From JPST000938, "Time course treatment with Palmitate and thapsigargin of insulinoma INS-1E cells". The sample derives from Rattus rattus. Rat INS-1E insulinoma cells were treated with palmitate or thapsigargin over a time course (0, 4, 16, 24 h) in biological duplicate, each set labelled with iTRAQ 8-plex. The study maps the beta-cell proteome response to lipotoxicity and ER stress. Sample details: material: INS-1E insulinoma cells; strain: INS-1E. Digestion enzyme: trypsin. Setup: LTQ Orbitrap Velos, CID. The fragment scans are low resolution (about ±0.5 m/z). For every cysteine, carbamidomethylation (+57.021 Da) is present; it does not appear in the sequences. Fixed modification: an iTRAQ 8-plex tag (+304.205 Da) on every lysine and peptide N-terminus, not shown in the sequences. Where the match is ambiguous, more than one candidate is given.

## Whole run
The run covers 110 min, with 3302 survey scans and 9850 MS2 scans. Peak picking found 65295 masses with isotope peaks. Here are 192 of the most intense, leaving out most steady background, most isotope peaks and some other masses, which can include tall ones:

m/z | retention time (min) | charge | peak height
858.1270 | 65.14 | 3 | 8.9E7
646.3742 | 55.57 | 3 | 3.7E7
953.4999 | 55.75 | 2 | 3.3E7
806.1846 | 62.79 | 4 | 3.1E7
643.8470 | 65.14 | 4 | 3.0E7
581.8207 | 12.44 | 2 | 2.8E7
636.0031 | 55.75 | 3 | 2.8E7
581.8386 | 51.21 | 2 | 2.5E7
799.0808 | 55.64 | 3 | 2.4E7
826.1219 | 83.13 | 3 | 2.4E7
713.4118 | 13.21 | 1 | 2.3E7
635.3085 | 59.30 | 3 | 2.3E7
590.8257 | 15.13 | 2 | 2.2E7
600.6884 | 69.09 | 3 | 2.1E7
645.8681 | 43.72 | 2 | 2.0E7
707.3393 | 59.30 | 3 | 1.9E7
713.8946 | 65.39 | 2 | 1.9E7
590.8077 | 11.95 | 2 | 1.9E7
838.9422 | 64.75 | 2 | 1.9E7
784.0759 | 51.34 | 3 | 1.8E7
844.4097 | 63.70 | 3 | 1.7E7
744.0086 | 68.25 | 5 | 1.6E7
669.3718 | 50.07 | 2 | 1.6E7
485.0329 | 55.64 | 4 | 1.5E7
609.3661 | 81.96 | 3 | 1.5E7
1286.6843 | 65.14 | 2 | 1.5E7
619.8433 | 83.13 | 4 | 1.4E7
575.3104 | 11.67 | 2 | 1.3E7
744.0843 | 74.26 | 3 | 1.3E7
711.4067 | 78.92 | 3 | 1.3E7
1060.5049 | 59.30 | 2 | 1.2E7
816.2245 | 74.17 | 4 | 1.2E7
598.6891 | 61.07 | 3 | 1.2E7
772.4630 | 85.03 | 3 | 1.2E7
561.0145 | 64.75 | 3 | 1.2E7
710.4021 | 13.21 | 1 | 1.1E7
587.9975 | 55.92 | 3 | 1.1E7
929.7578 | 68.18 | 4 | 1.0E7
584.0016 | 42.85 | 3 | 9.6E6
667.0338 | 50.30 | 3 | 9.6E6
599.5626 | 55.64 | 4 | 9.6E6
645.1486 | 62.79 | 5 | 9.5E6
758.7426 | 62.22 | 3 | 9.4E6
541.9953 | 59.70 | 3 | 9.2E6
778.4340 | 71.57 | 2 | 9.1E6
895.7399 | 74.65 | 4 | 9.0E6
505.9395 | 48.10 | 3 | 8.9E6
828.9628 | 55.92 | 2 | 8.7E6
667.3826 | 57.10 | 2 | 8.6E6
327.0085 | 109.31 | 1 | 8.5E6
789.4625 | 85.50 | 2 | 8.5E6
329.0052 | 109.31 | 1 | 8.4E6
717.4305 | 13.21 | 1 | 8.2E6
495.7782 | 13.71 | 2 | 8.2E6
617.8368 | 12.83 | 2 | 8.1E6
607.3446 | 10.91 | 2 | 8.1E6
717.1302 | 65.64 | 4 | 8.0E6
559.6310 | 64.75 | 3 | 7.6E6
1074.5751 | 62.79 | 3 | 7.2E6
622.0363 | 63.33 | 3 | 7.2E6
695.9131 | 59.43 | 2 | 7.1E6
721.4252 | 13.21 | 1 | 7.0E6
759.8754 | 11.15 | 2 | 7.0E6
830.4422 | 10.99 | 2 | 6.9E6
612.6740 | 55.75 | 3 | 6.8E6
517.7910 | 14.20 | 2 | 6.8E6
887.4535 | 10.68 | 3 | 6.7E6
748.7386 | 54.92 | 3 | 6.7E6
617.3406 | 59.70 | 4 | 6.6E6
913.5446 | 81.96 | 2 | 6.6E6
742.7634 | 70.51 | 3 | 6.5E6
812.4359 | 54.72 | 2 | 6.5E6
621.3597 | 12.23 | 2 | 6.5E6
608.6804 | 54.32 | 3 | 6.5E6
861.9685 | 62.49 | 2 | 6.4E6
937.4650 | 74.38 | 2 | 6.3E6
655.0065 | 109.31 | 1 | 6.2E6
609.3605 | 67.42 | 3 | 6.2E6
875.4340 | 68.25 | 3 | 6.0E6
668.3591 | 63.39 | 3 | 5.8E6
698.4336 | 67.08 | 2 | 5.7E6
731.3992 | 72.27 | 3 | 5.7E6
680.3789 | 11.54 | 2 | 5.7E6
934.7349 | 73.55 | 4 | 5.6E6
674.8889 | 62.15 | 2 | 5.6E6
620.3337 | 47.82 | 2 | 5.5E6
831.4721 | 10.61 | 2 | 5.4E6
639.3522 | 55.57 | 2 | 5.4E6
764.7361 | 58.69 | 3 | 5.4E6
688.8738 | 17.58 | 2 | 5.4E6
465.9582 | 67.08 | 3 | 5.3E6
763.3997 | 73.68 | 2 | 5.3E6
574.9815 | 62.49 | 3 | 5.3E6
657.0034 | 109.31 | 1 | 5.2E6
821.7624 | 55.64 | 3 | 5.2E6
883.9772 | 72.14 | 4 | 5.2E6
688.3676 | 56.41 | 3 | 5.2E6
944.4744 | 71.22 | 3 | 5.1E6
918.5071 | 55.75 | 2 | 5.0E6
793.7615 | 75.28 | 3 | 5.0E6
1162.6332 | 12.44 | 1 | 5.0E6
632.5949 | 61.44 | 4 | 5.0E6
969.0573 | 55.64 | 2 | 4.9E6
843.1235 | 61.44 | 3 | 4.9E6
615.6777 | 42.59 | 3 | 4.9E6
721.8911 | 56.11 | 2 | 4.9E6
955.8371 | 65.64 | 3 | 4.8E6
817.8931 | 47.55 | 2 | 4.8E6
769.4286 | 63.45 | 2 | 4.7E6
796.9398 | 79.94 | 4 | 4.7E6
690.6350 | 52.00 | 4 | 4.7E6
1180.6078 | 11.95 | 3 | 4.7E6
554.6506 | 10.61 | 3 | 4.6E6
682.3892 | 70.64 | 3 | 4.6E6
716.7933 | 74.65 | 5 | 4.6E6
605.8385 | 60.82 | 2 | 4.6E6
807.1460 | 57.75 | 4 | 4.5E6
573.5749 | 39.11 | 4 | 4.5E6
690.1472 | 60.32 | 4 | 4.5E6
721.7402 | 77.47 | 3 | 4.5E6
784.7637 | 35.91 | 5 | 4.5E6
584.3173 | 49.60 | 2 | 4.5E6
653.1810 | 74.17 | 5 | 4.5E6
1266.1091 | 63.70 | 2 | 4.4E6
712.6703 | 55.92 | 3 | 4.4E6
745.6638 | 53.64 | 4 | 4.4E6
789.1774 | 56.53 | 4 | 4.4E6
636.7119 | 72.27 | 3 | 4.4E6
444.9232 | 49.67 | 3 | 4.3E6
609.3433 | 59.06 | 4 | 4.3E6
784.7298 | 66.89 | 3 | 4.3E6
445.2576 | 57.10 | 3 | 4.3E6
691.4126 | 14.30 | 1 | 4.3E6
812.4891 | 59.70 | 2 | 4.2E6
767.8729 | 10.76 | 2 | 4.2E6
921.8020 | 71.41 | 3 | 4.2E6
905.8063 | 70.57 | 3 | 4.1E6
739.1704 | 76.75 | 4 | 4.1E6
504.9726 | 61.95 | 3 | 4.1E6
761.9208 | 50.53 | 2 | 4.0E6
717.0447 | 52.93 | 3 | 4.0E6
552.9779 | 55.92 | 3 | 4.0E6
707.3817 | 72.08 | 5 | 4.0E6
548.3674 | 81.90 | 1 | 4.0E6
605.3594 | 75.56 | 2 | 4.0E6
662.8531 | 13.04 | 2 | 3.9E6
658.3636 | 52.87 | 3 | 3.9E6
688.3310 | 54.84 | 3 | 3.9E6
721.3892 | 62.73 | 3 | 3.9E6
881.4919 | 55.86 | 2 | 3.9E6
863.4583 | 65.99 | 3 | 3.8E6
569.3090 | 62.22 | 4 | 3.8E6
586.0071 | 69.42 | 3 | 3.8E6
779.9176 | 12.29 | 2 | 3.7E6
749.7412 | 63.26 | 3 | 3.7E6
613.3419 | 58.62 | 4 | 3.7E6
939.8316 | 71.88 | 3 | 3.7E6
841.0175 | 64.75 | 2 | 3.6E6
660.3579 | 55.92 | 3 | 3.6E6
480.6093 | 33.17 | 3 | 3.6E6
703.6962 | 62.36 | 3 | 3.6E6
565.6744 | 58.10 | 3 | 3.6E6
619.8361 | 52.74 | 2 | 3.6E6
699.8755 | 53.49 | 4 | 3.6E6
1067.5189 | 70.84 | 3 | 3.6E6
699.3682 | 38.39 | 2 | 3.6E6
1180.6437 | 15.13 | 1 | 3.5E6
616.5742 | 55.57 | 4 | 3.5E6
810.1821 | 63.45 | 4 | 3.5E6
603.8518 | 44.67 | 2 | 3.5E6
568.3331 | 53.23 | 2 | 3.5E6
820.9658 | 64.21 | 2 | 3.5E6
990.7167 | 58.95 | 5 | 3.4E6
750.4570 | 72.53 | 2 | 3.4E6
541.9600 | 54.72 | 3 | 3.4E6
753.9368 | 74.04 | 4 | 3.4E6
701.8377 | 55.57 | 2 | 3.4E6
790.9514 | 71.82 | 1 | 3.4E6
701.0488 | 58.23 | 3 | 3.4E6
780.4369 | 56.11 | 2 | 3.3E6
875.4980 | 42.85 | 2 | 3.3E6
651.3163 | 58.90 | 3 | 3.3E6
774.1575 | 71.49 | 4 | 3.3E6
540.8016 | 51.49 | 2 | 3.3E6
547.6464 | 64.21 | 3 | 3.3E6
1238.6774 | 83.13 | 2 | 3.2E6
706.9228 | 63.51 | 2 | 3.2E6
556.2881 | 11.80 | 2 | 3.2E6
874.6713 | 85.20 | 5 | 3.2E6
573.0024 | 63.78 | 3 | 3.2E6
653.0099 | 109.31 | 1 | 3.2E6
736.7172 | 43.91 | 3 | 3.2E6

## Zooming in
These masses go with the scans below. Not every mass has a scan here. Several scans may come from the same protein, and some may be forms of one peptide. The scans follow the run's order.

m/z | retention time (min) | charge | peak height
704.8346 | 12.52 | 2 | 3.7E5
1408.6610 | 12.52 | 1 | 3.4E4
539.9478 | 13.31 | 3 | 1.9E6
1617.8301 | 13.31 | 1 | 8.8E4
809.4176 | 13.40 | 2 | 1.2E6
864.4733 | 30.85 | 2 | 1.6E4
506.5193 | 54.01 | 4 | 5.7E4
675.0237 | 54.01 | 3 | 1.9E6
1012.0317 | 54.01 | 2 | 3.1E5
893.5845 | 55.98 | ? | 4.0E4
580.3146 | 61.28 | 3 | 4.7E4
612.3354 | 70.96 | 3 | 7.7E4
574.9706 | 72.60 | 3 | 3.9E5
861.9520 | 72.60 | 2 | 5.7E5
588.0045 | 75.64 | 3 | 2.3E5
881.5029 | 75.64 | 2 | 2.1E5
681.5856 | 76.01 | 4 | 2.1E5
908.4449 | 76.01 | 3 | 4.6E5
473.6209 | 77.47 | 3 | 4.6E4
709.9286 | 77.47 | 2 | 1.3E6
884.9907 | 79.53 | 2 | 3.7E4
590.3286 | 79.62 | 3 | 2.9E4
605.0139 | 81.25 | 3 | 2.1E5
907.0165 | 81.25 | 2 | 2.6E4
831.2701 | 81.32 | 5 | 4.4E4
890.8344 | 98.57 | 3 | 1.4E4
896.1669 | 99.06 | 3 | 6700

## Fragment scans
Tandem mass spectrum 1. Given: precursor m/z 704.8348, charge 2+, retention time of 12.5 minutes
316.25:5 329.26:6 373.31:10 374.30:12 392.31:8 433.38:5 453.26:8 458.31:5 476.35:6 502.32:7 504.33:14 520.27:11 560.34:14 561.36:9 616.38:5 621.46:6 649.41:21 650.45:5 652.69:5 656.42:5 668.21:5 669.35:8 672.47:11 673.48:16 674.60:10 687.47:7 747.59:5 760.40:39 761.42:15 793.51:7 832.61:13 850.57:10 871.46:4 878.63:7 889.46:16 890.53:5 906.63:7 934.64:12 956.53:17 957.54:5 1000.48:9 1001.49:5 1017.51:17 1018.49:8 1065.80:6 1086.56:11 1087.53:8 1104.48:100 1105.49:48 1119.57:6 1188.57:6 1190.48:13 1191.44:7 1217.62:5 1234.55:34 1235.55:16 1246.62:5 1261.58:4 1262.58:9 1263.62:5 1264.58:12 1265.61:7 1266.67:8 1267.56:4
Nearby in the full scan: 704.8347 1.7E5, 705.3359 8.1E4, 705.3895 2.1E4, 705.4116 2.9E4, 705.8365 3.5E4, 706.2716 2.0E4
Peptide matches:
- SQESGYYDR (confident)
Protein: Matrin-3 (Matr3, P43244, Rattus norvegicus)
Peak annotations:
316.25 5 ?
329.26 6 ?
373.31 10 ?
374.30 12 ?
392.31 8 b1+
433.38 5 ?
453.26 8 y3+
458.31 5 ?
476.35 6 ?
502.32 7 b2-H2O+
504.33 14 ?
520.27 11 b2+
560.34 14 ?
561.36 9 ?
616.38 5 y4+
621.46 6 a3+
649.41 21 b3+
650.45 5 b3+ iso1
652.69 5 ?
656.42 5 y5-NH3+
668.21 5 ?
669.35 8 ?
672.47 11 ?
673.48 16 y5+
674.60 10 ?
687.47 7 ?
747.59 5 ?
760.40 39 y6+
761.42 15 y6+ iso1
793.51 7 b5+
832.61 13 ?
850.57 10 ?
871.46 4 y7-H2O+
878.63 7 ?
889.46 16 y7+
890.53 5 y7+ iso1
906.63 7 ?
934.64 12 ?
956.53 17 b6+
957.54 5 b6+ iso1
1000.48 9 y8-NH3+
1001.49 5 y8-NH3+ iso1
1017.51 17 y8+
1018.49 8 y8+ iso1
1065.80 6 ?
1086.56 11 ?
1087.53 8 ?
1104.48 100 ?
1105.49 48 ?
1119.57 6 b7+
1188.57 6 ?
1190.48 13 ?
1191.44 7 ?
1217.62 5 b8-NH3+
1234.55 34 b8+
1235.55 16 b8+ iso1
1246.62 5 ?
1261.58 4 ?
1262.58 9 ?
1263.62 5 ?
1264.58 12 ?
1265.61 7 ?
1266.67 8 ?
1267.56 4 ?

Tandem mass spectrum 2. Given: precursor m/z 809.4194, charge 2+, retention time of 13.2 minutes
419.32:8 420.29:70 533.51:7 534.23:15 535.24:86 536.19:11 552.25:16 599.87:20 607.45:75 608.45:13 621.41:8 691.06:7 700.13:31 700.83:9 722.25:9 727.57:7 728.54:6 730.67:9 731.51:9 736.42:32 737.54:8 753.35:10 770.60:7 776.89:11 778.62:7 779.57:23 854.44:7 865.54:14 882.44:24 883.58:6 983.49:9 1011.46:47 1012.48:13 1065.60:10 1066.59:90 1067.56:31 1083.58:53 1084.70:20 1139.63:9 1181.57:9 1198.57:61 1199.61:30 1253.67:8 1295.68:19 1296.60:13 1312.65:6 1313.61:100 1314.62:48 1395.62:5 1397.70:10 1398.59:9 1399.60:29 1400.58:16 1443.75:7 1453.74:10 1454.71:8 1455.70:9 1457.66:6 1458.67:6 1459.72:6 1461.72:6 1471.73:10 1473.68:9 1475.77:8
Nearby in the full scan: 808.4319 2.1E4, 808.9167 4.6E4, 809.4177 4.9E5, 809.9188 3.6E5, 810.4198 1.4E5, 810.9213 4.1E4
Peptide matches:
- DDW(+31.99)EEKR (fairly confident)
Protein: Matrin-3 (Matr3, P43244, Rattus norvegicus)
Peak annotations:
419.32 8 ?
420.29 70 b1+
533.51 7 y5-H2O++
534.23 15 ?
535.24 86 b2+
536.19 11 b2+ iso1
552.25 16 ?
599.87 20 y6++
607.45 75 y2+
608.45 13 y2+ iso1
621.41 8 ?
691.06 7 ?
700.13 31 ?
700.83 9 ?
722.25 9 ?
727.57 7 ?
728.54 6 ?
730.67 9 ?
731.51 9 ?
736.42 32 y3+
737.54 8 y3+ iso1
753.35 10 b3+
770.60 7 ?
776.89 11 ?
778.62 7 ?
779.57 23 ?
854.44 7 a4+
865.54 14 y4+
882.44 24 b4+
883.58 6 b4+ iso1
983.49 9 a5+
1011.46 47 b5+
1012.48 13 b5+ iso1
1065.60 10 y5-H2O+
1066.59 90 y5-NH3+
1067.56 31 y5-NH3+ iso1
1083.58 53 y5+
1084.70 20 y5+ iso1
1139.63 9 ?
1181.57 9 y6-NH3+
1198.57 61 y6+
1199.61 30 y6+ iso1
1253.67 8 ?
1295.68 19 ?
1296.60 13 ?
1312.65 6 ?
1313.61 100 ?
1314.62 48 ?
1395.62 5 ?
1397.70 10 ?
1398.59 9 ?
1399.60 29 ?
1400.58 16 ?
1443.75 7 b6+
1453.74 10 ?
1454.71 8 ?
1455.70 9 ?
1457.66 6 ?
1458.67 6 ?
1459.72 6 ?
1461.72 6 ?
1471.73 10 ?
1473.68 9 ?
1475.77 8 ?

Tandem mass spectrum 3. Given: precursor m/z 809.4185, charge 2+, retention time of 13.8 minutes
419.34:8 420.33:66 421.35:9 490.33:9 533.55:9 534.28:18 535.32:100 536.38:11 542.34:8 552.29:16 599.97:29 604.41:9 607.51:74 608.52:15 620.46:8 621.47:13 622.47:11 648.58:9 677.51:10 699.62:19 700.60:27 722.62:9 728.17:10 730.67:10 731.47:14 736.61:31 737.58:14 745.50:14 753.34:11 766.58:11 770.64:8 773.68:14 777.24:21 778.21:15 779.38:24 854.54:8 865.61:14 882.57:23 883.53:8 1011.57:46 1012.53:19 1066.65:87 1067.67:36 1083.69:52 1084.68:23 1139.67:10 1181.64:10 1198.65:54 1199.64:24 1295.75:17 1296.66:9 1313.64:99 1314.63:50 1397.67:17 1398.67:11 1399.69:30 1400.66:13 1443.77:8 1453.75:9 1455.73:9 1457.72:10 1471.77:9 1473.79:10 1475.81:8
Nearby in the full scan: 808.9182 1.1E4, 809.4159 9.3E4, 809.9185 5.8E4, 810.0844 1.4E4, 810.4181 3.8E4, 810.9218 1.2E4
The same precursor as scan 2. Shared peaks include scan 2's b5+, b6+, y2+, y3+, y4+, y5+, y6+ and y6++.
Peptide matches:
- DDW(+31.99)EEKR (fairly confident)
Protein: Matrin-3 (Matr3, P43244, Rattus norvegicus)
Peak annotations:
419.34 8 ?
420.33 66 b1+
421.35 9 b1+ iso1
490.33 9 ?
533.55 9 ?
534.28 18 ?
535.32 100 b2+
536.38 11 b2+ iso1
542.34 8 y5++
552.29 16 ?
599.97 29 y6++
604.41 9 ?
607.51 74 y2+
608.52 15 y2+ iso1
620.46 8 ?
621.47 13 ?
622.47 11 ?
648.58 9 ?
677.51 10 ?
699.62 19 ?
700.60 27 ?
722.62 9 b6++
728.17 10 ?
730.67 10 ?
731.47 14 ?
736.61 31 y3+
737.58 14 y3+ iso1
745.50 14 ?
753.34 11 b3+
766.58 11 ?
770.64 8 ?
773.68 14 ?
777.24 21 ?
778.21 15 ?
779.38 24 ?
854.54 8 a4+
865.61 14 y4+
882.57 23 b4+
883.53 8 b4+ iso1
1011.57 46 b5+
1012.53 19 b5+ iso1
1066.65 87 y5-NH3+
1067.67 36 y5-NH3+ iso1
1083.69 52 y5+
1084.68 23 y5+ iso1
1139.67 10 ?
1181.64 10 y6-NH3+
1198.65 54 y6+
1199.64 24 y6+ iso1
1295.75 17 ?
1296.66 9 ?
1313.64 99 ?
1314.63 50 ?
1397.67 17 ?
1398.67 11 ?
1399.69 30 ?
1400.66 13 ?
1443.77 8 b6+
1453.75 9 ?
1455.73 9 ?
1457.72 10 ?
1471.77 9 ?
1473.79 10 ?
1475.81 8 ?

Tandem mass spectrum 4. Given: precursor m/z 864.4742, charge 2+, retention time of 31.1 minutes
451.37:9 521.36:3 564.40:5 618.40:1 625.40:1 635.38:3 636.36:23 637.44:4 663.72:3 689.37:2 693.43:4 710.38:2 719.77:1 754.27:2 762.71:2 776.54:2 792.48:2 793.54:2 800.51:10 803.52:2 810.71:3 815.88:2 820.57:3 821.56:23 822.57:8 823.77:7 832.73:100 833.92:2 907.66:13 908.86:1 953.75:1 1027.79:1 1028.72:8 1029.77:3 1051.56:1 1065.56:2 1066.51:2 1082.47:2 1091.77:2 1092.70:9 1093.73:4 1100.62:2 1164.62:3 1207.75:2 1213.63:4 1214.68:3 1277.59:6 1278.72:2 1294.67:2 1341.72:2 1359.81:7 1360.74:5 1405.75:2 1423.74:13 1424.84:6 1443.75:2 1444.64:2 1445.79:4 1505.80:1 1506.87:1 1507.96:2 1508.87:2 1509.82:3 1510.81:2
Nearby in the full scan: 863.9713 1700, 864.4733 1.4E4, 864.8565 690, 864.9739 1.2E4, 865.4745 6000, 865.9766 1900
Peptide matches:
- SEDGQPM(+15.99)VLK (confident)
Protein: Lysine-specific demethylase (Kdm3b, A0A8I5ZXX2, Rattus norvegicus)
Peak annotations:
451.37 9 y1+
521.36 3 b2+
564.40 5 y2+
618.40 1 ?
625.40 1 ?
635.38 3 ?
636.36 23 b3+
637.44 4 b3+ iso1
663.72 3 y3+
689.37 2 ?
693.43 4 b4+
710.38 2 ?
719.77 1 ?
754.27 2 ?
762.71 2 ?
776.54 2 ?
792.48 2 ?
793.54 2 ?
800.51 10 ?
803.52 2 ?
810.71 3 y4+
815.88 2 ?
820.57 3 ?
821.56 23 b5+
822.57 8 b5+ iso1
823.77 7 ?
832.73 100 ?
833.92 2 ?
907.66 13 y5+
908.86 1 y5+ iso1
953.75 1 ?
1027.79 1 ?
1028.72 8 ?
1029.77 3 ?
1051.56 1 ?
1065.56 2 b7+
1066.51 2 b7+ iso1
1082.47 2 ?
1091.77 2 ?
1092.70 9 y7+
1093.73 4 y7+ iso1
1100.62 2 ?
1164.62 3 b8+
1207.75 2 ?
1213.63 4 ?
1214.68 3 ?
1277.59 6 b9+
1278.72 2 b9+ iso1
1294.67 2 ?
1341.72 2 ?
1359.81 7 ?
1360.74 5 ?
1405.75 2 ?
1423.74 13 ?
1424.84 6 ?
1443.75 2 ?
1444.64 2 ?
1445.79 4 ?
1505.80 1 ?
1506.87 1 ?
1507.96 2 ?
1508.87 2 ?
1509.82 3 ?
1510.81 2 ?

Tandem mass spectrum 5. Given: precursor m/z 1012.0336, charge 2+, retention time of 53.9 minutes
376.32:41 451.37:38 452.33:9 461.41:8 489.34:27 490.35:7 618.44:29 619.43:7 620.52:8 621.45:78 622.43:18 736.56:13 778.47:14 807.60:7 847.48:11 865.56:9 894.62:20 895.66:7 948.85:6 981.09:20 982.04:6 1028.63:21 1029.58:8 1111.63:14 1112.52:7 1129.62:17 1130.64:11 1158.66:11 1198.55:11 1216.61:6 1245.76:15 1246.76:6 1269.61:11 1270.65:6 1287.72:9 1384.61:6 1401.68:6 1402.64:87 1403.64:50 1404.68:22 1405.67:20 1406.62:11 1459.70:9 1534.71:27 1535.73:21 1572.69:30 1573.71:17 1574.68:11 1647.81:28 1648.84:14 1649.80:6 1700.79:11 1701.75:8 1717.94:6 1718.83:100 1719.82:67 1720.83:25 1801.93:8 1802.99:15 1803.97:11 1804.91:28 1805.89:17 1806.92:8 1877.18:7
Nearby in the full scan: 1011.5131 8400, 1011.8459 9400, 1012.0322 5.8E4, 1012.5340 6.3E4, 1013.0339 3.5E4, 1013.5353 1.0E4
Peptide matches:
- AIECSYTSADGLK (confident)
Protein: 7-dehydrocholesterol reductase (Dhcr7, Q9Z2Z8, Rattus norvegicus)
Peak annotations:
376.32 41 b1+
451.37 38 y1+
452.33 9 y1+ iso1
461.41 8 a2+
489.34 27 b2+
490.35 7 b2+ iso1
618.44 29 b3+
619.43 7 b3+ iso1
620.52 8 ?
621.45 78 y3+
622.43 18 y3+ iso1
736.56 13 y4+
778.47 14 b4+
807.60 7 y5+
847.48 11 b5-H2O+
865.56 9 b5+
894.62 20 y6+
895.66 7 y6+ iso1
948.85 6 ?
981.09 20 ?
982.04 6 ?
1028.63 21 b6+
1029.58 8 b6+ iso1
1111.63 14 b7-H2O+
1112.52 7 b7-H2O+ iso1
1129.62 17 b7+
1130.64 11 b7+ iso1
1158.66 11 y8+
1198.55 11 b8-H2O+
1216.61 6 b8+
1245.76 15 y9+
1246.76 6 y9+ iso1
1269.61 11 b9-H2O+
1270.65 6 ?
1287.72 9 b9+
1384.61 6 b10-H2O+
1401.68 6 ?
1402.64 87 b10+
1403.64 50 b10+ iso1
1404.68 22 ?
1405.67 20 y10+
1406.62 11 y10+ iso1
1459.70 9 b11+
1534.71 27 y11+
1535.73 21 y11+ iso1
1572.69 30 b12+
1573.71 17 b12+ iso1
1574.68 11 ?
1647.81 28 y12+
1648.84 14 y12+ iso1
1649.80 6 ?
1700.79 11 ?
1701.75 8 ?
1717.94 6 ?
1718.83 100 ?
1719.82 67 ?
1720.83 25 ?
1801.93 8 ?
1802.99 15 ?
1803.97 11 ?
1804.91 28 ?
1805.89 17 ?
1806.92 8 ?
1877.18 7 ?

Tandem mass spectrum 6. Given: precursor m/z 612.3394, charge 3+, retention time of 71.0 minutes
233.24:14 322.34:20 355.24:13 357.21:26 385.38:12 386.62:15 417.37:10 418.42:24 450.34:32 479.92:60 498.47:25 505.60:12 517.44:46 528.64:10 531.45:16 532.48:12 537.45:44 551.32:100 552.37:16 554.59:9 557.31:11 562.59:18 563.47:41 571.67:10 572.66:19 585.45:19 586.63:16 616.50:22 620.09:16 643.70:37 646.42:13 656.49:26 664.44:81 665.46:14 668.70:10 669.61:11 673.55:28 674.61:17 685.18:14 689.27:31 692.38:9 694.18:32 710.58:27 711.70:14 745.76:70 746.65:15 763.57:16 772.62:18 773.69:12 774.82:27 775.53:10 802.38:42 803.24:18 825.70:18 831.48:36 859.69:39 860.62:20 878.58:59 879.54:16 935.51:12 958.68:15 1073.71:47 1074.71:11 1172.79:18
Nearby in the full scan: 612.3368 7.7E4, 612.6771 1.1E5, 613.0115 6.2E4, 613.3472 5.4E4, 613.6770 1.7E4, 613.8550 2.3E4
Peptide matches: no confident match

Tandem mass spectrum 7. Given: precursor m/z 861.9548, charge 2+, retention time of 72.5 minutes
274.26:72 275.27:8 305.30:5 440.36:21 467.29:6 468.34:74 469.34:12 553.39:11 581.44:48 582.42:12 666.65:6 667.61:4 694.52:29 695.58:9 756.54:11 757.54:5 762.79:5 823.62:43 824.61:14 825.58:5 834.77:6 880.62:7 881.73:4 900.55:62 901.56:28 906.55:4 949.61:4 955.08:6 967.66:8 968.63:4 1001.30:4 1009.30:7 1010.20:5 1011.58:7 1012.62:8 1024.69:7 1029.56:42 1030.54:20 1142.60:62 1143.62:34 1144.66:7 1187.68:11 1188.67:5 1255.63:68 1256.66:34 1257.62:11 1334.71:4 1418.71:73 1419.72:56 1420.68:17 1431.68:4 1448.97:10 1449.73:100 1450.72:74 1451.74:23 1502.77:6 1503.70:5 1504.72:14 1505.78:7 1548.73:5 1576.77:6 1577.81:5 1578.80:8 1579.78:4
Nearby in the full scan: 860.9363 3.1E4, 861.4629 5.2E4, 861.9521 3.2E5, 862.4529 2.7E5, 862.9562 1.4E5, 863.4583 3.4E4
Peptide matches:
- YILEGSGYFDVR (confident)
Protein: Acireductone dioxygenase (Adi1, Q562C9, Rattus norvegicus)
Peak annotations:
274.26 72 y2+
275.27 8 ?
305.30 5 ?
440.36 21 a1+
467.29 6 ?
468.34 74 b1+
469.34 12 b1+ iso1
553.39 11 a2+
581.44 48 b2+
582.42 12 b2+ iso1
666.65 6 a3+
667.61 4 ?
694.52 29 b3+
695.58 9 b3+ iso1
756.54 11 y6+
757.54 5 y6+ iso1
762.79 5 ?
823.62 43 b4+
824.61 14 b4+ iso1
825.58 5 ?
834.77 6 ?
880.62 7 b5+
881.73 4 b5+ iso1
900.55 62 y8+
901.56 28 y8+ iso1
906.55 4 ?
949.61 4 b6-H2O+
955.08 6 ?
967.66 8 b6+
968.63 4 b6+ iso1
1001.30 4 ?
1009.30 7 ?
1010.20 5 ?
1011.58 7 y9-H2O+
1012.62 8 y9-NH3+
1024.69 7 b7+
1029.56 42 y9+
1030.54 20 y9+ iso1
1142.60 62 y10+
1143.62 34 y10+ iso1
1144.66 7 ?
1187.68 11 b8+
1188.67 5 b8+ iso1
1255.63 68 y11+
1256.66 34 y11+ iso1
1257.62 11 ?
1334.71 4 b9+
1418.71 73 ?
1419.72 56 ?
1420.68 17 ?
1431.68 4 b10-H2O+
1448.97 10 ?
1449.73 100 b10+
1450.72 74 b10+ iso1
1451.74 23 ?
1502.77 6 ?
1503.70 5 ?
1504.72 14 ?
1505.78 7 ?
1548.73 5 b11+
1576.77 6 ?
1577.81 5 ?
1578.80 8 ?
1579.78 4 ?

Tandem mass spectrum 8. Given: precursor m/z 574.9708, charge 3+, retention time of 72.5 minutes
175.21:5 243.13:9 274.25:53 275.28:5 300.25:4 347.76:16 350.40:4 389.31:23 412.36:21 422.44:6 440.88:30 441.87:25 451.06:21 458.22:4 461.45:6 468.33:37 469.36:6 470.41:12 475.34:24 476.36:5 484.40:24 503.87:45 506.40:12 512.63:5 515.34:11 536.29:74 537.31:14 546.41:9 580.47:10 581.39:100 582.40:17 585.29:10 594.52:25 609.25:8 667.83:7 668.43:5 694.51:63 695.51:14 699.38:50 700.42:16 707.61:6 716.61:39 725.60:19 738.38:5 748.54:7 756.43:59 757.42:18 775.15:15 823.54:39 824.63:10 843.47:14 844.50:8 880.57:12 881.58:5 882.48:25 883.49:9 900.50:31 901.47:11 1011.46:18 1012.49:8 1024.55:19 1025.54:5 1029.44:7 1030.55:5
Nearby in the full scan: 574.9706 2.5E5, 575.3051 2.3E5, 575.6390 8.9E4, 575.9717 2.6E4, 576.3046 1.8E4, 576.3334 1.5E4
Same neutral mass as scan 7, at another charge and at about the same time. The peaks in common include scan 7's b3+, b4+, b5+, b7+, y2+, y6+, y8+ and y9+.
Peptide matches:
- YILEGSGYFDVR (confident)
Protein: Acireductone dioxygenase (Adi1, Q562C9, Rattus norvegicus)
Peak annotations:
175.21 5 y1+
243.13 9 ?
274.25 53 y2+
275.28 5 ?
300.25 4 ?
347.76 16 ?
350.40 4 y5++
389.31 23 y3+
412.36 21 ?
422.44 6 y7++
440.88 30 ?
441.87 25 ?
451.06 21 y8++
458.22 4 ?
461.45 6 ?
468.33 37 b1+
469.36 6 b1+ iso1
470.41 12 ?
475.34 24 b6-H2O++
476.36 5 ?
484.40 24 b6++
503.87 45 b7-H2O++
506.40 12 y9-H2O++
512.63 5 ?
515.34 11 y9++
536.29 74 y4+
537.31 14 y4+ iso1
546.41 9 ?
580.47 10 ?
581.39 100 b2+
582.40 17 b2+ iso1
585.29 10 ?
594.52 25 b8++
609.25 8 ?
667.83 7 b9++
668.43 5 ?
694.51 63 b3+
695.51 14 b3+ iso1
699.38 50 y5+
700.42 16 y5+ iso1
707.61 6 ?
716.61 39 b10-H2O++
725.60 19 b10++
738.38 5 y6-H2O+
748.54 7 ?
756.43 59 y6+
757.42 18 y6+ iso1
775.15 15 b11++
823.54 39 b4+
824.63 10 b4+ iso1
843.47 14 y7+
844.50 8 y7+ iso1
880.57 12 b5+
881.58 5 b5+ iso1
882.48 25 y8-H2O+
883.49 9 y8-H2O+ iso1
900.50 31 y8+
901.47 11 y8+ iso1
1011.46 18 y9-H2O+
1012.49 8 y9-H2O+ iso1
1024.55 19 b7+
1025.54 5 b7+ iso1
1029.44 7 y9+
1030.55 5 y9+ iso1

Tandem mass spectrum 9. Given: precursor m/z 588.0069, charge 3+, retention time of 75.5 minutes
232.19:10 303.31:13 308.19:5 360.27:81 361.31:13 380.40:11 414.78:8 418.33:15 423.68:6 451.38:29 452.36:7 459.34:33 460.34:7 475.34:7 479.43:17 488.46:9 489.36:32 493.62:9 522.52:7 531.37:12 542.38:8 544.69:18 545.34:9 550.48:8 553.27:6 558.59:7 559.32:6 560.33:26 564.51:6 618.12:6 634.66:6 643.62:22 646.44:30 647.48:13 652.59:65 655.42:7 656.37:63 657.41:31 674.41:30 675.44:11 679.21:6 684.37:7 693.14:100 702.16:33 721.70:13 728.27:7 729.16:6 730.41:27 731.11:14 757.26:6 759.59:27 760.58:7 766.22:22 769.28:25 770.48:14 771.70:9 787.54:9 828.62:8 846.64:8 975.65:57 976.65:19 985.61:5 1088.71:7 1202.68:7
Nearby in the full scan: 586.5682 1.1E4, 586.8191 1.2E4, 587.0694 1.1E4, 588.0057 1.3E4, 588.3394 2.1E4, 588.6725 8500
Peptide matches:
- LLDISELNTVGAGR (confident)
Protein: Wolf-Hirschhorn syndrome candidate 2 (Human) (Nelfa, Q5U2N1, Rattus norvegicus)
Peak annotations:
232.19 10 y2+
303.31 13 y3+
308.19 5 ?
360.27 81 y4+
361.31 13 y4+ iso1
380.40 11 b4++
414.78 8 ?
418.33 15 b1+
423.68 6 ?
451.38 29 ?
452.36 7 ?
459.34 33 y5+
460.34 7 y5+ iso1
475.34 7 ?
479.43 17 ?
488.46 9 b6++
489.36 32 ?
493.62 9 ?
522.52 7 ?
531.37 12 b2+
542.38 8 y6-H2O+
544.69 18 b7++
545.34 9 ?
550.48 8 ?
553.27 6 ?
558.59 7 ?
559.32 6 ?
560.33 26 y6+
564.51 6 ?
618.12 6 ?
634.66 6 ?
643.62 22 b9-H2O++
646.44 30 b3+
647.48 13 b3+ iso1
652.59 65 b9++
655.42 7 ?
656.37 63 ?
657.41 31 ?
674.41 30 y7+
675.44 11 y7+ iso1
679.21 6 ?
684.37 7 ?
693.14 100 b10-H2O++
702.16 33 b10++
721.70 13 b11-H2O++
728.27 7 ?
729.16 6 ?
730.41 27 b11++
731.11 14 ?
757.26 6 ?
759.59 27 b4+
760.58 7 b4+ iso1
766.22 22 b12++
769.28 25 ?
770.48 14 ?
771.70 9 ?
787.54 9 y8+
828.62 8 b5-H2O+
846.64 8 b5+
975.65 57 b6+
976.65 19 b6+ iso1
985.61 5 y10-H2O+
1088.71 7 b7+
1202.68 7 b8+

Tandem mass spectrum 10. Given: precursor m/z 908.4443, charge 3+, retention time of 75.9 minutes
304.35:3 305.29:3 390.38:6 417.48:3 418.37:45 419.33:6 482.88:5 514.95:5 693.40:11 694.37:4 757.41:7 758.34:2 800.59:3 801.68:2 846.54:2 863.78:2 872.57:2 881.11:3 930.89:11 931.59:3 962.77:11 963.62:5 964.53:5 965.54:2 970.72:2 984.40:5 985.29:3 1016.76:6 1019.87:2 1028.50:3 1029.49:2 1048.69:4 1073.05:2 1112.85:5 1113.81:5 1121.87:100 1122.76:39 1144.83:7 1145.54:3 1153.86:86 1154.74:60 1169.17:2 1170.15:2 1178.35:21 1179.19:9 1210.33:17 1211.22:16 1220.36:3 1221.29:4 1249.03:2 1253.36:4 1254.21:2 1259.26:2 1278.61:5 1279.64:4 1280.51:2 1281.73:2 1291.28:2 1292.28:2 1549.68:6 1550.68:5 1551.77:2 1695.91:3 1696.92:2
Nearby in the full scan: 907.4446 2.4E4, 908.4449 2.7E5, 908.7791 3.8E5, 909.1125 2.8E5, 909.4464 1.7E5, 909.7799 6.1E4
Peptide matches:
- LPIGDVATQYFADRDM(+15.99)FCAGR (confident)
Protein: T-complex protein 1 subunit eta (Cct7, A0A8I6AR12, Rattus norvegicus)
Peak annotations:
304.35 3 ?
305.29 3 ?
390.38 6 a1+
417.48 3 ?
418.37 45 b1+
419.33 6 b1+ iso1
482.88 5 ?
514.95 5 y8++
693.40 11 y18-H2O+++
694.37 4 ?
757.41 7 y6+
758.34 2 y6+ iso1
800.59 3 b5+
801.68 2 b5+ iso1
846.54 2 ?
863.78 2 ?
872.57 2 y7+
881.11 3 ?
930.89 11 ?
931.59 3 ?
962.77 11 y16++
963.62 5 ?
964.53 5 ?
965.54 2 ?
970.72 2 b7+
984.40 5 b15++
985.29 3 ?
1016.76 6 ?
1019.87 2 ?
1028.50 3 y8+
1029.49 2 y8+ iso1
1048.69 4 ?
1073.05 2 ?
1112.85 5 ?
1113.81 5 ?
1121.87 100 ?
1122.76 39 ?
1144.83 7 ?
1145.54 3 ?
1153.86 86 y20++
1154.74 60 ?
1169.17 2 ?
1170.15 2 ?
1178.35 21 ?
1179.19 9 ?
1210.33 17 ?
1211.22 16 ?
1220.36 3 ?
1221.29 4 ?
1249.03 2 ?
1253.36 4 ?
1254.21 2 ?
1259.26 2 ?
1278.61 5 ?
1279.64 4 ?
1280.51 2 ?
1281.73 2 ?
1291.28 2 ?
1292.28 2 ?
1549.68 6 ?
1550.68 5 ?
1551.77 2 ?
1695.91 3 b13+
1696.92 2 b13+ iso1

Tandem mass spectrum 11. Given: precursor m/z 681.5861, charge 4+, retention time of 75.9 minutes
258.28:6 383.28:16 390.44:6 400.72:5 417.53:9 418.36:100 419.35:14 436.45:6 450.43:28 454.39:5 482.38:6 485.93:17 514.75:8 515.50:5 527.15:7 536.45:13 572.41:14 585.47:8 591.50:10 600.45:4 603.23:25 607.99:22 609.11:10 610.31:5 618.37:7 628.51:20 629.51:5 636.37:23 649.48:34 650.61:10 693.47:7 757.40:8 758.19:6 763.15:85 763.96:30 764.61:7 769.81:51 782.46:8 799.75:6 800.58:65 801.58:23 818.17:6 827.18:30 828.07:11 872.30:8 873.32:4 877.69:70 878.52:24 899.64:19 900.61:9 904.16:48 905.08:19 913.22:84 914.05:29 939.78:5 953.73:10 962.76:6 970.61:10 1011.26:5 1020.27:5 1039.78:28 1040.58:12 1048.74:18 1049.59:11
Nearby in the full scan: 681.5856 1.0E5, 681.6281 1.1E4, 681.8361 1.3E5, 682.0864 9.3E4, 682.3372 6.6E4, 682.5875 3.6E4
Same neutral mass as scan 10, in a different charge state and at about the same time. Shared peaks include that scan's b1+, b5+, b7+, y6+, y7+, y8++ and y16++.
Peptide matches:
- LPIGDVATQYFADRDM(+15.99)FCAGR (confident)
Protein: T-complex protein 1 subunit eta (Cct7, A0A8I6AR12, Rattus norvegicus)
Peak annotations:
258.28 6 ?
383.28 16 ?
390.44 6 a1+
400.72 5 ?
417.53 9 ?
418.36 100 b1+
419.35 14 b1+ iso1
436.45 6 ?
450.43 28 ?
454.39 5 ?
482.38 6 ?
485.93 17 ?
514.75 8 y8++
515.50 5 b2+
527.15 7 ?
536.45 13 ?
572.41 14 y9++
585.47 8 ?
591.50 10 ?
600.45 4 ?
603.23 25 ?
607.99 22 y10++
609.11 10 ?
610.31 5 ?
618.37 7 ?
628.51 20 b3+
629.51 5 b3+ iso1
636.37 23 ?
649.48 34 ?
650.61 10 ?
693.47 7 ?
757.40 8 y6+
758.19 6 ?
763.15 85 y12++
763.96 30 ?
764.61 7 ?
769.81 51 y20+++
782.46 8 ?
799.75 6 ?
800.58 65 b5+
801.58 23 b5+ iso1
818.17 6 ?
827.18 30 y13++
828.07 11 ?
872.30 8 y7+
873.32 4 y7+ iso1
877.69 70 y14++
878.52 24 ?
899.64 19 b6+
900.61 9 b6+ iso1
904.16 48 ?
905.08 19 ?
913.22 84 y15++
914.05 29 ?
939.78 5 ?
953.73 10 ?
962.76 6 y16++
970.61 10 b7+
1011.26 5 ?
1020.27 5 y17++
1039.78 28 ?
1040.58 12 ?
1048.74 18 y18++ or b16-H2O++
1049.59 11 ?

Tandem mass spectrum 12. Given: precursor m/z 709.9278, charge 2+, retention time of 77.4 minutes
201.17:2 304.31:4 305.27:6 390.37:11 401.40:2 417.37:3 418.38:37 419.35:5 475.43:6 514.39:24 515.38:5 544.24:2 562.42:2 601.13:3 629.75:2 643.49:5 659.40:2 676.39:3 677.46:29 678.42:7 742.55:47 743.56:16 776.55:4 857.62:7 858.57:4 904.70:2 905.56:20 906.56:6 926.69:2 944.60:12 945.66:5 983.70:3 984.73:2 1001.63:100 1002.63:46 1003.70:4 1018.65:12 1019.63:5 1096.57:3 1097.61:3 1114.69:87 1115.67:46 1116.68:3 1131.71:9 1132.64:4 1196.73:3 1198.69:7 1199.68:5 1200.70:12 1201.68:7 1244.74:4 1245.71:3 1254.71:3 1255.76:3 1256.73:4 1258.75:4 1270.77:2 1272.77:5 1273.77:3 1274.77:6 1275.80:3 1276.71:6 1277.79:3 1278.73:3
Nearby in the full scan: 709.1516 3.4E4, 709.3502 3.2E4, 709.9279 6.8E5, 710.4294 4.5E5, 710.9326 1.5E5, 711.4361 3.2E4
Peptide matches:
- IGSDVELLLR (confident)
Protein: Complex III assembly factor LYRM7 (Lyrm7, B4F7A1, Rattus norvegicus)
Peak annotations:
201.17 2 ?
304.31 4 ?
305.27 6 ?
390.37 11 a1+
401.40 2 y3+
417.37 3 ?
418.38 37 b1+
419.35 5 b1+ iso1
475.43 6 b2+
514.39 24 y4+
515.38 5 y4+ iso1
544.24 2 ?
562.42 2 b3+
601.13 3 ?
629.75 2 ?
643.49 5 y5+
659.40 2 b4-H2O+
676.39 3 ?
677.46 29 b4+
678.42 7 b4+ iso1
742.55 47 y6+
743.56 16 y6+ iso1
776.55 4 b5+
857.62 7 y7+
858.57 4 y7+ iso1
904.70 2 ?
905.56 20 b6+
906.56 6 b6+ iso1
926.69 2 y8-H2O+
944.60 12 y8+
945.66 5 y8+ iso1
983.70 3 y9-H2O+
984.73 2 ?
1001.63 100 y9+
1002.63 46 y9+ iso1
1003.70 4 ?
1018.65 12 b7+
1019.63 5 b7+ iso1
1096.57 3 ?
1097.61 3 ?
1114.69 87 ?
1115.67 46 ?
1116.68 3 ?
1131.71 9 b8+
1132.64 4 b8+ iso1
1196.73 3 ?
1198.69 7 ?
1199.68 5 ?
1200.70 12 ?
1201.68 7 ?
1244.74 4 b9+
1245.71 3 b9+ iso1
1254.71 3 ?
1255.76 3 ?
1256.73 4 ?
1258.75 4 ?
1270.77 2 ?
1272.77 5 ?
1273.77 3 ?
1274.77 6 ?
1275.80 3 ?
1276.71 6 ?
1277.79 3 ?
1278.73 3 ?

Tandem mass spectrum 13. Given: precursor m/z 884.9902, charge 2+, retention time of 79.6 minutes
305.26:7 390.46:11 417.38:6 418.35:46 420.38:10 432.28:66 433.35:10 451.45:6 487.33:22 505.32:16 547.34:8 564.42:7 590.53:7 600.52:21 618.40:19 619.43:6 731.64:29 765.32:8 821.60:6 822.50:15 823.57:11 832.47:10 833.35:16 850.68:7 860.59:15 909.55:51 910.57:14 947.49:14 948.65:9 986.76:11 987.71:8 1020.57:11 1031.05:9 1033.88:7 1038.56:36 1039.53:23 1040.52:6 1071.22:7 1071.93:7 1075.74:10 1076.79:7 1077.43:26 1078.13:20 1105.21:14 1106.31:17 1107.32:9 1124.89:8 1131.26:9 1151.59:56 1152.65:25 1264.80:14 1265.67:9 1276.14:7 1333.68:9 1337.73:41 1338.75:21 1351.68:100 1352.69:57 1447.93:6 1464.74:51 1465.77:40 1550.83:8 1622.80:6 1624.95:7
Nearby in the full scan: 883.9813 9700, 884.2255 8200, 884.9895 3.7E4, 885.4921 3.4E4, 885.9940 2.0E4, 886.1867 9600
Peptide matches:
- ISILESGAFDGLSR (confident)
Protein: Leucine-rich repeats and immunoglobulin-like domains 1 (Lrig1, M0RB60, Rattus norvegicus)
Peak annotations:
305.26 7 ?
390.46 11 a1+
417.38 6 ?
418.35 46 b1+
420.38 10 ?
432.28 66 y4+
433.35 10 y4+ iso1
451.45 6 ?
487.33 22 b2-H2O+
505.32 16 b2+
547.34 8 y5+
564.42 7 ?
590.53 7 a3+
600.52 21 b3-H2O+
618.40 19 b3+
619.43 6 b3+ iso1
731.64 29 b4+
765.32 8 y7+
821.60 6 ?
822.50 15 y8+
823.57 11 ?
832.47 10 ?
833.35 16 ?
850.68 7 ?
860.59 15 b5+
909.55 51 y9+
910.57 14 y9+ iso1
947.49 14 b6+
948.65 9 b6+ iso1
986.76 11 ?
987.71 8 ?
1020.57 11 y10-H2O+
1031.05 9 ?
1033.88 7 ?
1038.56 36 y10+
1039.53 23 y10+ iso1
1040.52 6 ?
1071.22 7 ?
1071.93 7 ?
1075.74 10 b8+
1076.79 7 b8+ iso1
1077.43 26 ?
1078.13 20 ?
1105.21 14 ?
1106.31 17 ?
1107.32 9 ?
1124.89 8 ?
1131.26 9 ?
1151.59 56 y11+
1152.65 25 y11+ iso1
1264.80 14 y12+
1265.67 9 y12+ iso1
1276.14 7 ?
1333.68 9 y13-H2O+
1337.73 41 b10+
1338.75 21 b10+ iso1
1351.68 100 y13+
1352.69 57 y13+ iso1
1447.93 6 ?
1464.74 51 ?
1465.77 40 ?
1550.83 8 ?
1622.80 6 ?
1624.95 7 ?

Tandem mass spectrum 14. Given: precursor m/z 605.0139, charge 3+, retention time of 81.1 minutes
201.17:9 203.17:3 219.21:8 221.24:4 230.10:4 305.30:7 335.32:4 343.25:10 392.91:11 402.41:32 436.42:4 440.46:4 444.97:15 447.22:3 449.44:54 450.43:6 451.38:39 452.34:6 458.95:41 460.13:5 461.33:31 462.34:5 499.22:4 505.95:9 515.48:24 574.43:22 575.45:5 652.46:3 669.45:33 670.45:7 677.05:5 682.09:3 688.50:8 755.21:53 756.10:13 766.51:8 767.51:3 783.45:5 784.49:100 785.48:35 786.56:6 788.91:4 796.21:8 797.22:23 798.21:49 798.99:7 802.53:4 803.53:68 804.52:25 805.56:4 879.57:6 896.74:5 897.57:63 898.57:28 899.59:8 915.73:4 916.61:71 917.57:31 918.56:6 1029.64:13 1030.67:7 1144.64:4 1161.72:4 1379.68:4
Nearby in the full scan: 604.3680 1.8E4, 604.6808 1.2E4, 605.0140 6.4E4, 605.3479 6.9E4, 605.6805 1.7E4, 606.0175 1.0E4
Peptide matches:
- GVINDILDW(+31.99)K (fairly confident)
Protein: Acetyl-CoA carboxylase 1 (Acaca, P11497, Rattus norvegicus)
Peak annotations:
201.17 9 ?
203.17 3 ?
219.21 8 ?
221.24 4 ?
230.10 4 ?
305.30 7 ?
335.32 4 y2++
343.25 10 ?
392.91 11 y3++
402.41 32 b5++
436.42 4 ?
440.46 4 ?
444.97 15 ?
447.22 3 ?
449.44 54 y4++
450.43 6 ?
451.38 39 y1+
452.34 6 y1+ iso1
458.95 41 b6++
460.13 5 ?
461.33 31 b2+
462.34 5 b2+ iso1
499.22 4 ?
505.95 9 y5++
515.48 24 b7++
574.43 22 b3+
575.45 5 b3+ iso1
652.46 3 y2-NH3+
669.45 33 y2+
670.45 7 ?
677.05 5 y8++
682.09 3 b9++
688.50 8 b4+
755.21 53 ?
756.10 13 ?
766.51 8 y3-H2O+
767.51 3 ?
783.45 5 ?
784.49 100 y3+
785.48 35 y3+ iso1
786.56 6 ?
788.91 4 ?
796.21 8 ?
797.22 23 ?
798.21 49 ?
798.99 7 ?
802.53 4 ?
803.53 68 b5+
804.52 25 b5+ iso1
805.56 4 ?
879.57 6 y4-H2O+
896.74 5 ?
897.57 63 y4+
898.57 28 y4+ iso1
899.59 8 ?
915.73 4 ?
916.61 71 b6+
917.57 31 b6+ iso1
918.56 6 ?
1029.64 13 b7+
1030.67 7 b7+ iso1
1144.64 4 b8+
1161.72 4 ?
1379.68 4 ?

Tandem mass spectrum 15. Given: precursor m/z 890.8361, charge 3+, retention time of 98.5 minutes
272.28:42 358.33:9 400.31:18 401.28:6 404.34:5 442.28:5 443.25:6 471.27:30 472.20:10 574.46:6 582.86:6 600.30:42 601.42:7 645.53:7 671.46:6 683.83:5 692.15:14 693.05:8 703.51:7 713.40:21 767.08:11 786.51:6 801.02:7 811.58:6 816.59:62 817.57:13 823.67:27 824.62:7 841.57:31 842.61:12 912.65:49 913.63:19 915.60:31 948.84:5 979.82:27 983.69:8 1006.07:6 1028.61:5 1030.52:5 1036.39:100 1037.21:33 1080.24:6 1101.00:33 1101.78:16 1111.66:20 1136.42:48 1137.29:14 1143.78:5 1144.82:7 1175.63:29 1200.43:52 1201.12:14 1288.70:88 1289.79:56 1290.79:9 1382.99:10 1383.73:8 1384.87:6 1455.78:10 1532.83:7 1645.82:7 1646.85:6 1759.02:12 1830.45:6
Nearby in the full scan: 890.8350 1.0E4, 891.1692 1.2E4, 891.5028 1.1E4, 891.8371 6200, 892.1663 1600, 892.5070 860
Peptide matches:
- VGAGNLPDFLPFLLAQIEAQPR (confident)
Protein: Cullin-associated NEDD8-dissociated protein 2 (Cand2, Q9R0L4, Rattus norvegicus)
Peak annotations:
272.28 42 y2+
358.33 9 ?
400.31 18 y3+
401.28 6 y3+ iso1
404.34 5 b1+
442.28 5 ?
443.25 6 b2-H2O+
471.27 30 y4+
472.20 10 y4+ iso1
574.46 6 ?
582.86 6 ?
600.30 42 y5+
601.42 7 y5+ iso1
645.53 7 ?
671.46 6 ?
683.83 5 ?
692.15 14 y12++
693.05 8 ?
703.51 7 b5+
713.40 21 y6+
767.08 11 b12++
786.51 6 ?
801.02 7 ?
811.58 6 ?
816.59 62 b6+
817.57 13 b6+ iso1
823.67 27 b13++
824.62 7 ?
841.57 31 y7+
842.61 12 y7+ iso1
912.65 49 y8+
913.63 19 ?
915.60 31 b15++
948.84 5 ?
979.82 27 b16++
983.69 8 ?
1006.07 6 ?
1028.61 5 b8+
1030.52 5 ?
1036.39 100 b17++
1037.21 33 ?
1080.24 6 ?
1101.00 33 b18++
1101.78 16 ?
1111.66 20 ?
1136.42 48 b19++
1137.29 14 ?
1143.78 5 ?
1144.82 7 ?
1175.63 29 b9+
1200.43 52 b20++
1201.12 14 ?
1288.70 88 b10+
1289.79 56 b10+ iso1
1290.79 9 ?
1382.99 10 y12+
1383.73 8 ?
1384.87 6 ?
1455.78 10 ?
1532.83 7 b12+
1645.82 7 b13+
1646.85 6 b13+ iso1
1759.02 12 b14+
1830.45 6 ?

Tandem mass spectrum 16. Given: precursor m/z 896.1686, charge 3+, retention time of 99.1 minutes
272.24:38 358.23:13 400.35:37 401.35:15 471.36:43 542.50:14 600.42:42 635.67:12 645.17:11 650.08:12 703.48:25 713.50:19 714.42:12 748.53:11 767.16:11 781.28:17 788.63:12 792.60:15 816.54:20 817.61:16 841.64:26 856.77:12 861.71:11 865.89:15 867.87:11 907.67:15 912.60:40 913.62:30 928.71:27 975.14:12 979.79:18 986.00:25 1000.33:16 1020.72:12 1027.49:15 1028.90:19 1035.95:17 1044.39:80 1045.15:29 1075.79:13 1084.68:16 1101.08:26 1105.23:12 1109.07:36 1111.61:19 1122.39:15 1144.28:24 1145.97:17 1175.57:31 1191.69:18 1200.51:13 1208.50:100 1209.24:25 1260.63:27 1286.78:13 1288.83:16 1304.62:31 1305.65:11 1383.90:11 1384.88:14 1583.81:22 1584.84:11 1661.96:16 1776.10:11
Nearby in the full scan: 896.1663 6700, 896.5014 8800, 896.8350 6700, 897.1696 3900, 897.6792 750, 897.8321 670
Peptide matches:
- VGAGNLPDFLP(+15.99)FLLAQIEAQPR (doubtful)
- VGAGNLP(+15.99)DFLPFLLAQIEAQPR (doubtful)
The fragments leave the site open.
Protein: Cullin-associated NEDD8-dissociated protein 2 (Cand2, Q9R0L4, Rattus norvegicus), if the peptide is right
Peak annotations for the leading candidate:
272.24 38 y2+
358.23 13 ?
400.35 37 y3+
401.35 15 ?
471.36 43 y4+
542.50 14 ?
600.42 42 y5+
635.67 12 ?
645.17 11 ?
650.08 12 ?
703.48 25 b5+
713.50 19 y6+
714.42 12 ?
748.53 11 ?
767.16 11 ?
781.28 17 ?
788.63 12 a6+
792.60 15 ?
816.54 20 b6+
817.61 16 ?
841.64 26 y7+
856.77 12 ?
861.71 11 ?
865.89 15 ?
867.87 11 ?
907.67 15 ?
912.60 40 y8+
913.62 30 ?
928.71 27 ?
975.14 12 ?
979.79 18 ?
986.00 25 ?
1000.33 16 ?
1020.72 12 ?
1027.49 15 ?
1028.90 19 ?
1035.95 17 ?
1044.39 80 b17++
1045.15 29 ?
1075.79 13 ?
1084.68 16 ?
1101.08 26 ?
1105.23 12 ?
1109.07 36 b18++
1111.61 19 ?
1122.39 15 ?
1144.28 24 b19++
1145.97 17 ?
1175.57 31 b9+
1191.69 18 ?
1200.51 13 ?
1208.50 100 b20++
1209.24 25 ?
1260.63 27 ?
1286.78 13 ?
1288.83 16 b10+
1304.62 31 ?
1305.65 11 ?
1383.90 11 b11-H2O+
1384.88 14 b11-NH3+
1583.81 22 ?
1584.84 11 ?
1661.96 16 b13+
1776.10 11 ?

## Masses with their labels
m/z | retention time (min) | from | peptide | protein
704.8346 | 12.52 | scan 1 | SQESGYYDR | Matr3
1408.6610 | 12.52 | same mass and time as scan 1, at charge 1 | SQESGYYDR | Matr3
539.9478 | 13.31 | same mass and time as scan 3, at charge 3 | DDW(+31.99)EEKR | Matr3
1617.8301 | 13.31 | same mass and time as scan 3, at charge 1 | DDW(+31.99)EEKR | Matr3
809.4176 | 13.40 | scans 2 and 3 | DDW(+31.99)EEKR | Matr3
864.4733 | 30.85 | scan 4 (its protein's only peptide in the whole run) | SEDGQPM(+15.99)VLK | Kdm3b (rests on one peptide)
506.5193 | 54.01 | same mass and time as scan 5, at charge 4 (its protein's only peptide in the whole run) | AIECSYTSADGLK | Dhcr7 (rests on one peptide)
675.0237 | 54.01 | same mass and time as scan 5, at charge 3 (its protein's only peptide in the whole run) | AIECSYTSADGLK | Dhcr7 (rests on one peptide)
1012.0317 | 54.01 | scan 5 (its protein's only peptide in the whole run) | AIECSYTSADGLK | Dhcr7 (rests on one peptide)
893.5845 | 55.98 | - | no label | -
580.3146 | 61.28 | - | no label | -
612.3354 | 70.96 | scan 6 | no label | -
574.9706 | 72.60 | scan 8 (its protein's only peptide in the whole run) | YILEGSGYFDVR | Adi1 (rests on one peptide)
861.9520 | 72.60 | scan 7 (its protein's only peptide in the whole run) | YILEGSGYFDVR | Adi1 (rests on one peptide)
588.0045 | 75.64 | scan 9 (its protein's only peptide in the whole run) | LLDISELNTVGAGR | Nelfa (rests on one peptide)
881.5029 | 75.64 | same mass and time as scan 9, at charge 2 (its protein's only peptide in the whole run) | LLDISELNTVGAGR | Nelfa (rests on one peptide)
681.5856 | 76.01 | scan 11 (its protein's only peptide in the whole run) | LPIGDVATQYFADRDM(+15.99)FCAGR | Cct7 (rests on one peptide)
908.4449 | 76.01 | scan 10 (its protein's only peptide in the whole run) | LPIGDVATQYFADRDM(+15.99)FCAGR | Cct7 (rests on one peptide)
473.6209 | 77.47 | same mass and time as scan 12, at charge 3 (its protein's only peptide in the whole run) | IGSDVELLLR | Lyrm7 (rests on one peptide)
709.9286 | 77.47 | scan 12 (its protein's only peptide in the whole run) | IGSDVELLLR | Lyrm7 (rests on one peptide)
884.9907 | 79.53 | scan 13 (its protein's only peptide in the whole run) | ISILESGAFDGLSR | Lrig1 (rests on one peptide)
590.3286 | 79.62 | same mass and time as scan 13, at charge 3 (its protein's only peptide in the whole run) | ISILESGAFDGLSR | Lrig1 (rests on one peptide)
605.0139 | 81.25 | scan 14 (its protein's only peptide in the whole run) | GVINDILDW(+31.99)K | Acaca (rests on one peptide)
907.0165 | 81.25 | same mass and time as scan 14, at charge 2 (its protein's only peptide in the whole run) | GVINDILDW(+31.99)K | Acaca (rests on one peptide)
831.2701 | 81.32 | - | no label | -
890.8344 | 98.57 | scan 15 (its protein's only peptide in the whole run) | VGAGNLPDFLPFLLAQIEAQPR | Cand2 (rests on one peptide)
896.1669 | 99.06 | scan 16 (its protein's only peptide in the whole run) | VGAGNLPDFLP(+15.99)FLLAQIEAQPR (only a guess) | Cand2, if the peptide is right (rests on one peptide)

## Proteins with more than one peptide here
- Scans 1, 2 and 3: 2 peptides of Matrin-3 (Matr3, P43244, Rattus norvegicus). These scans cover residues 176-182 and 208-216 of its 845 residues.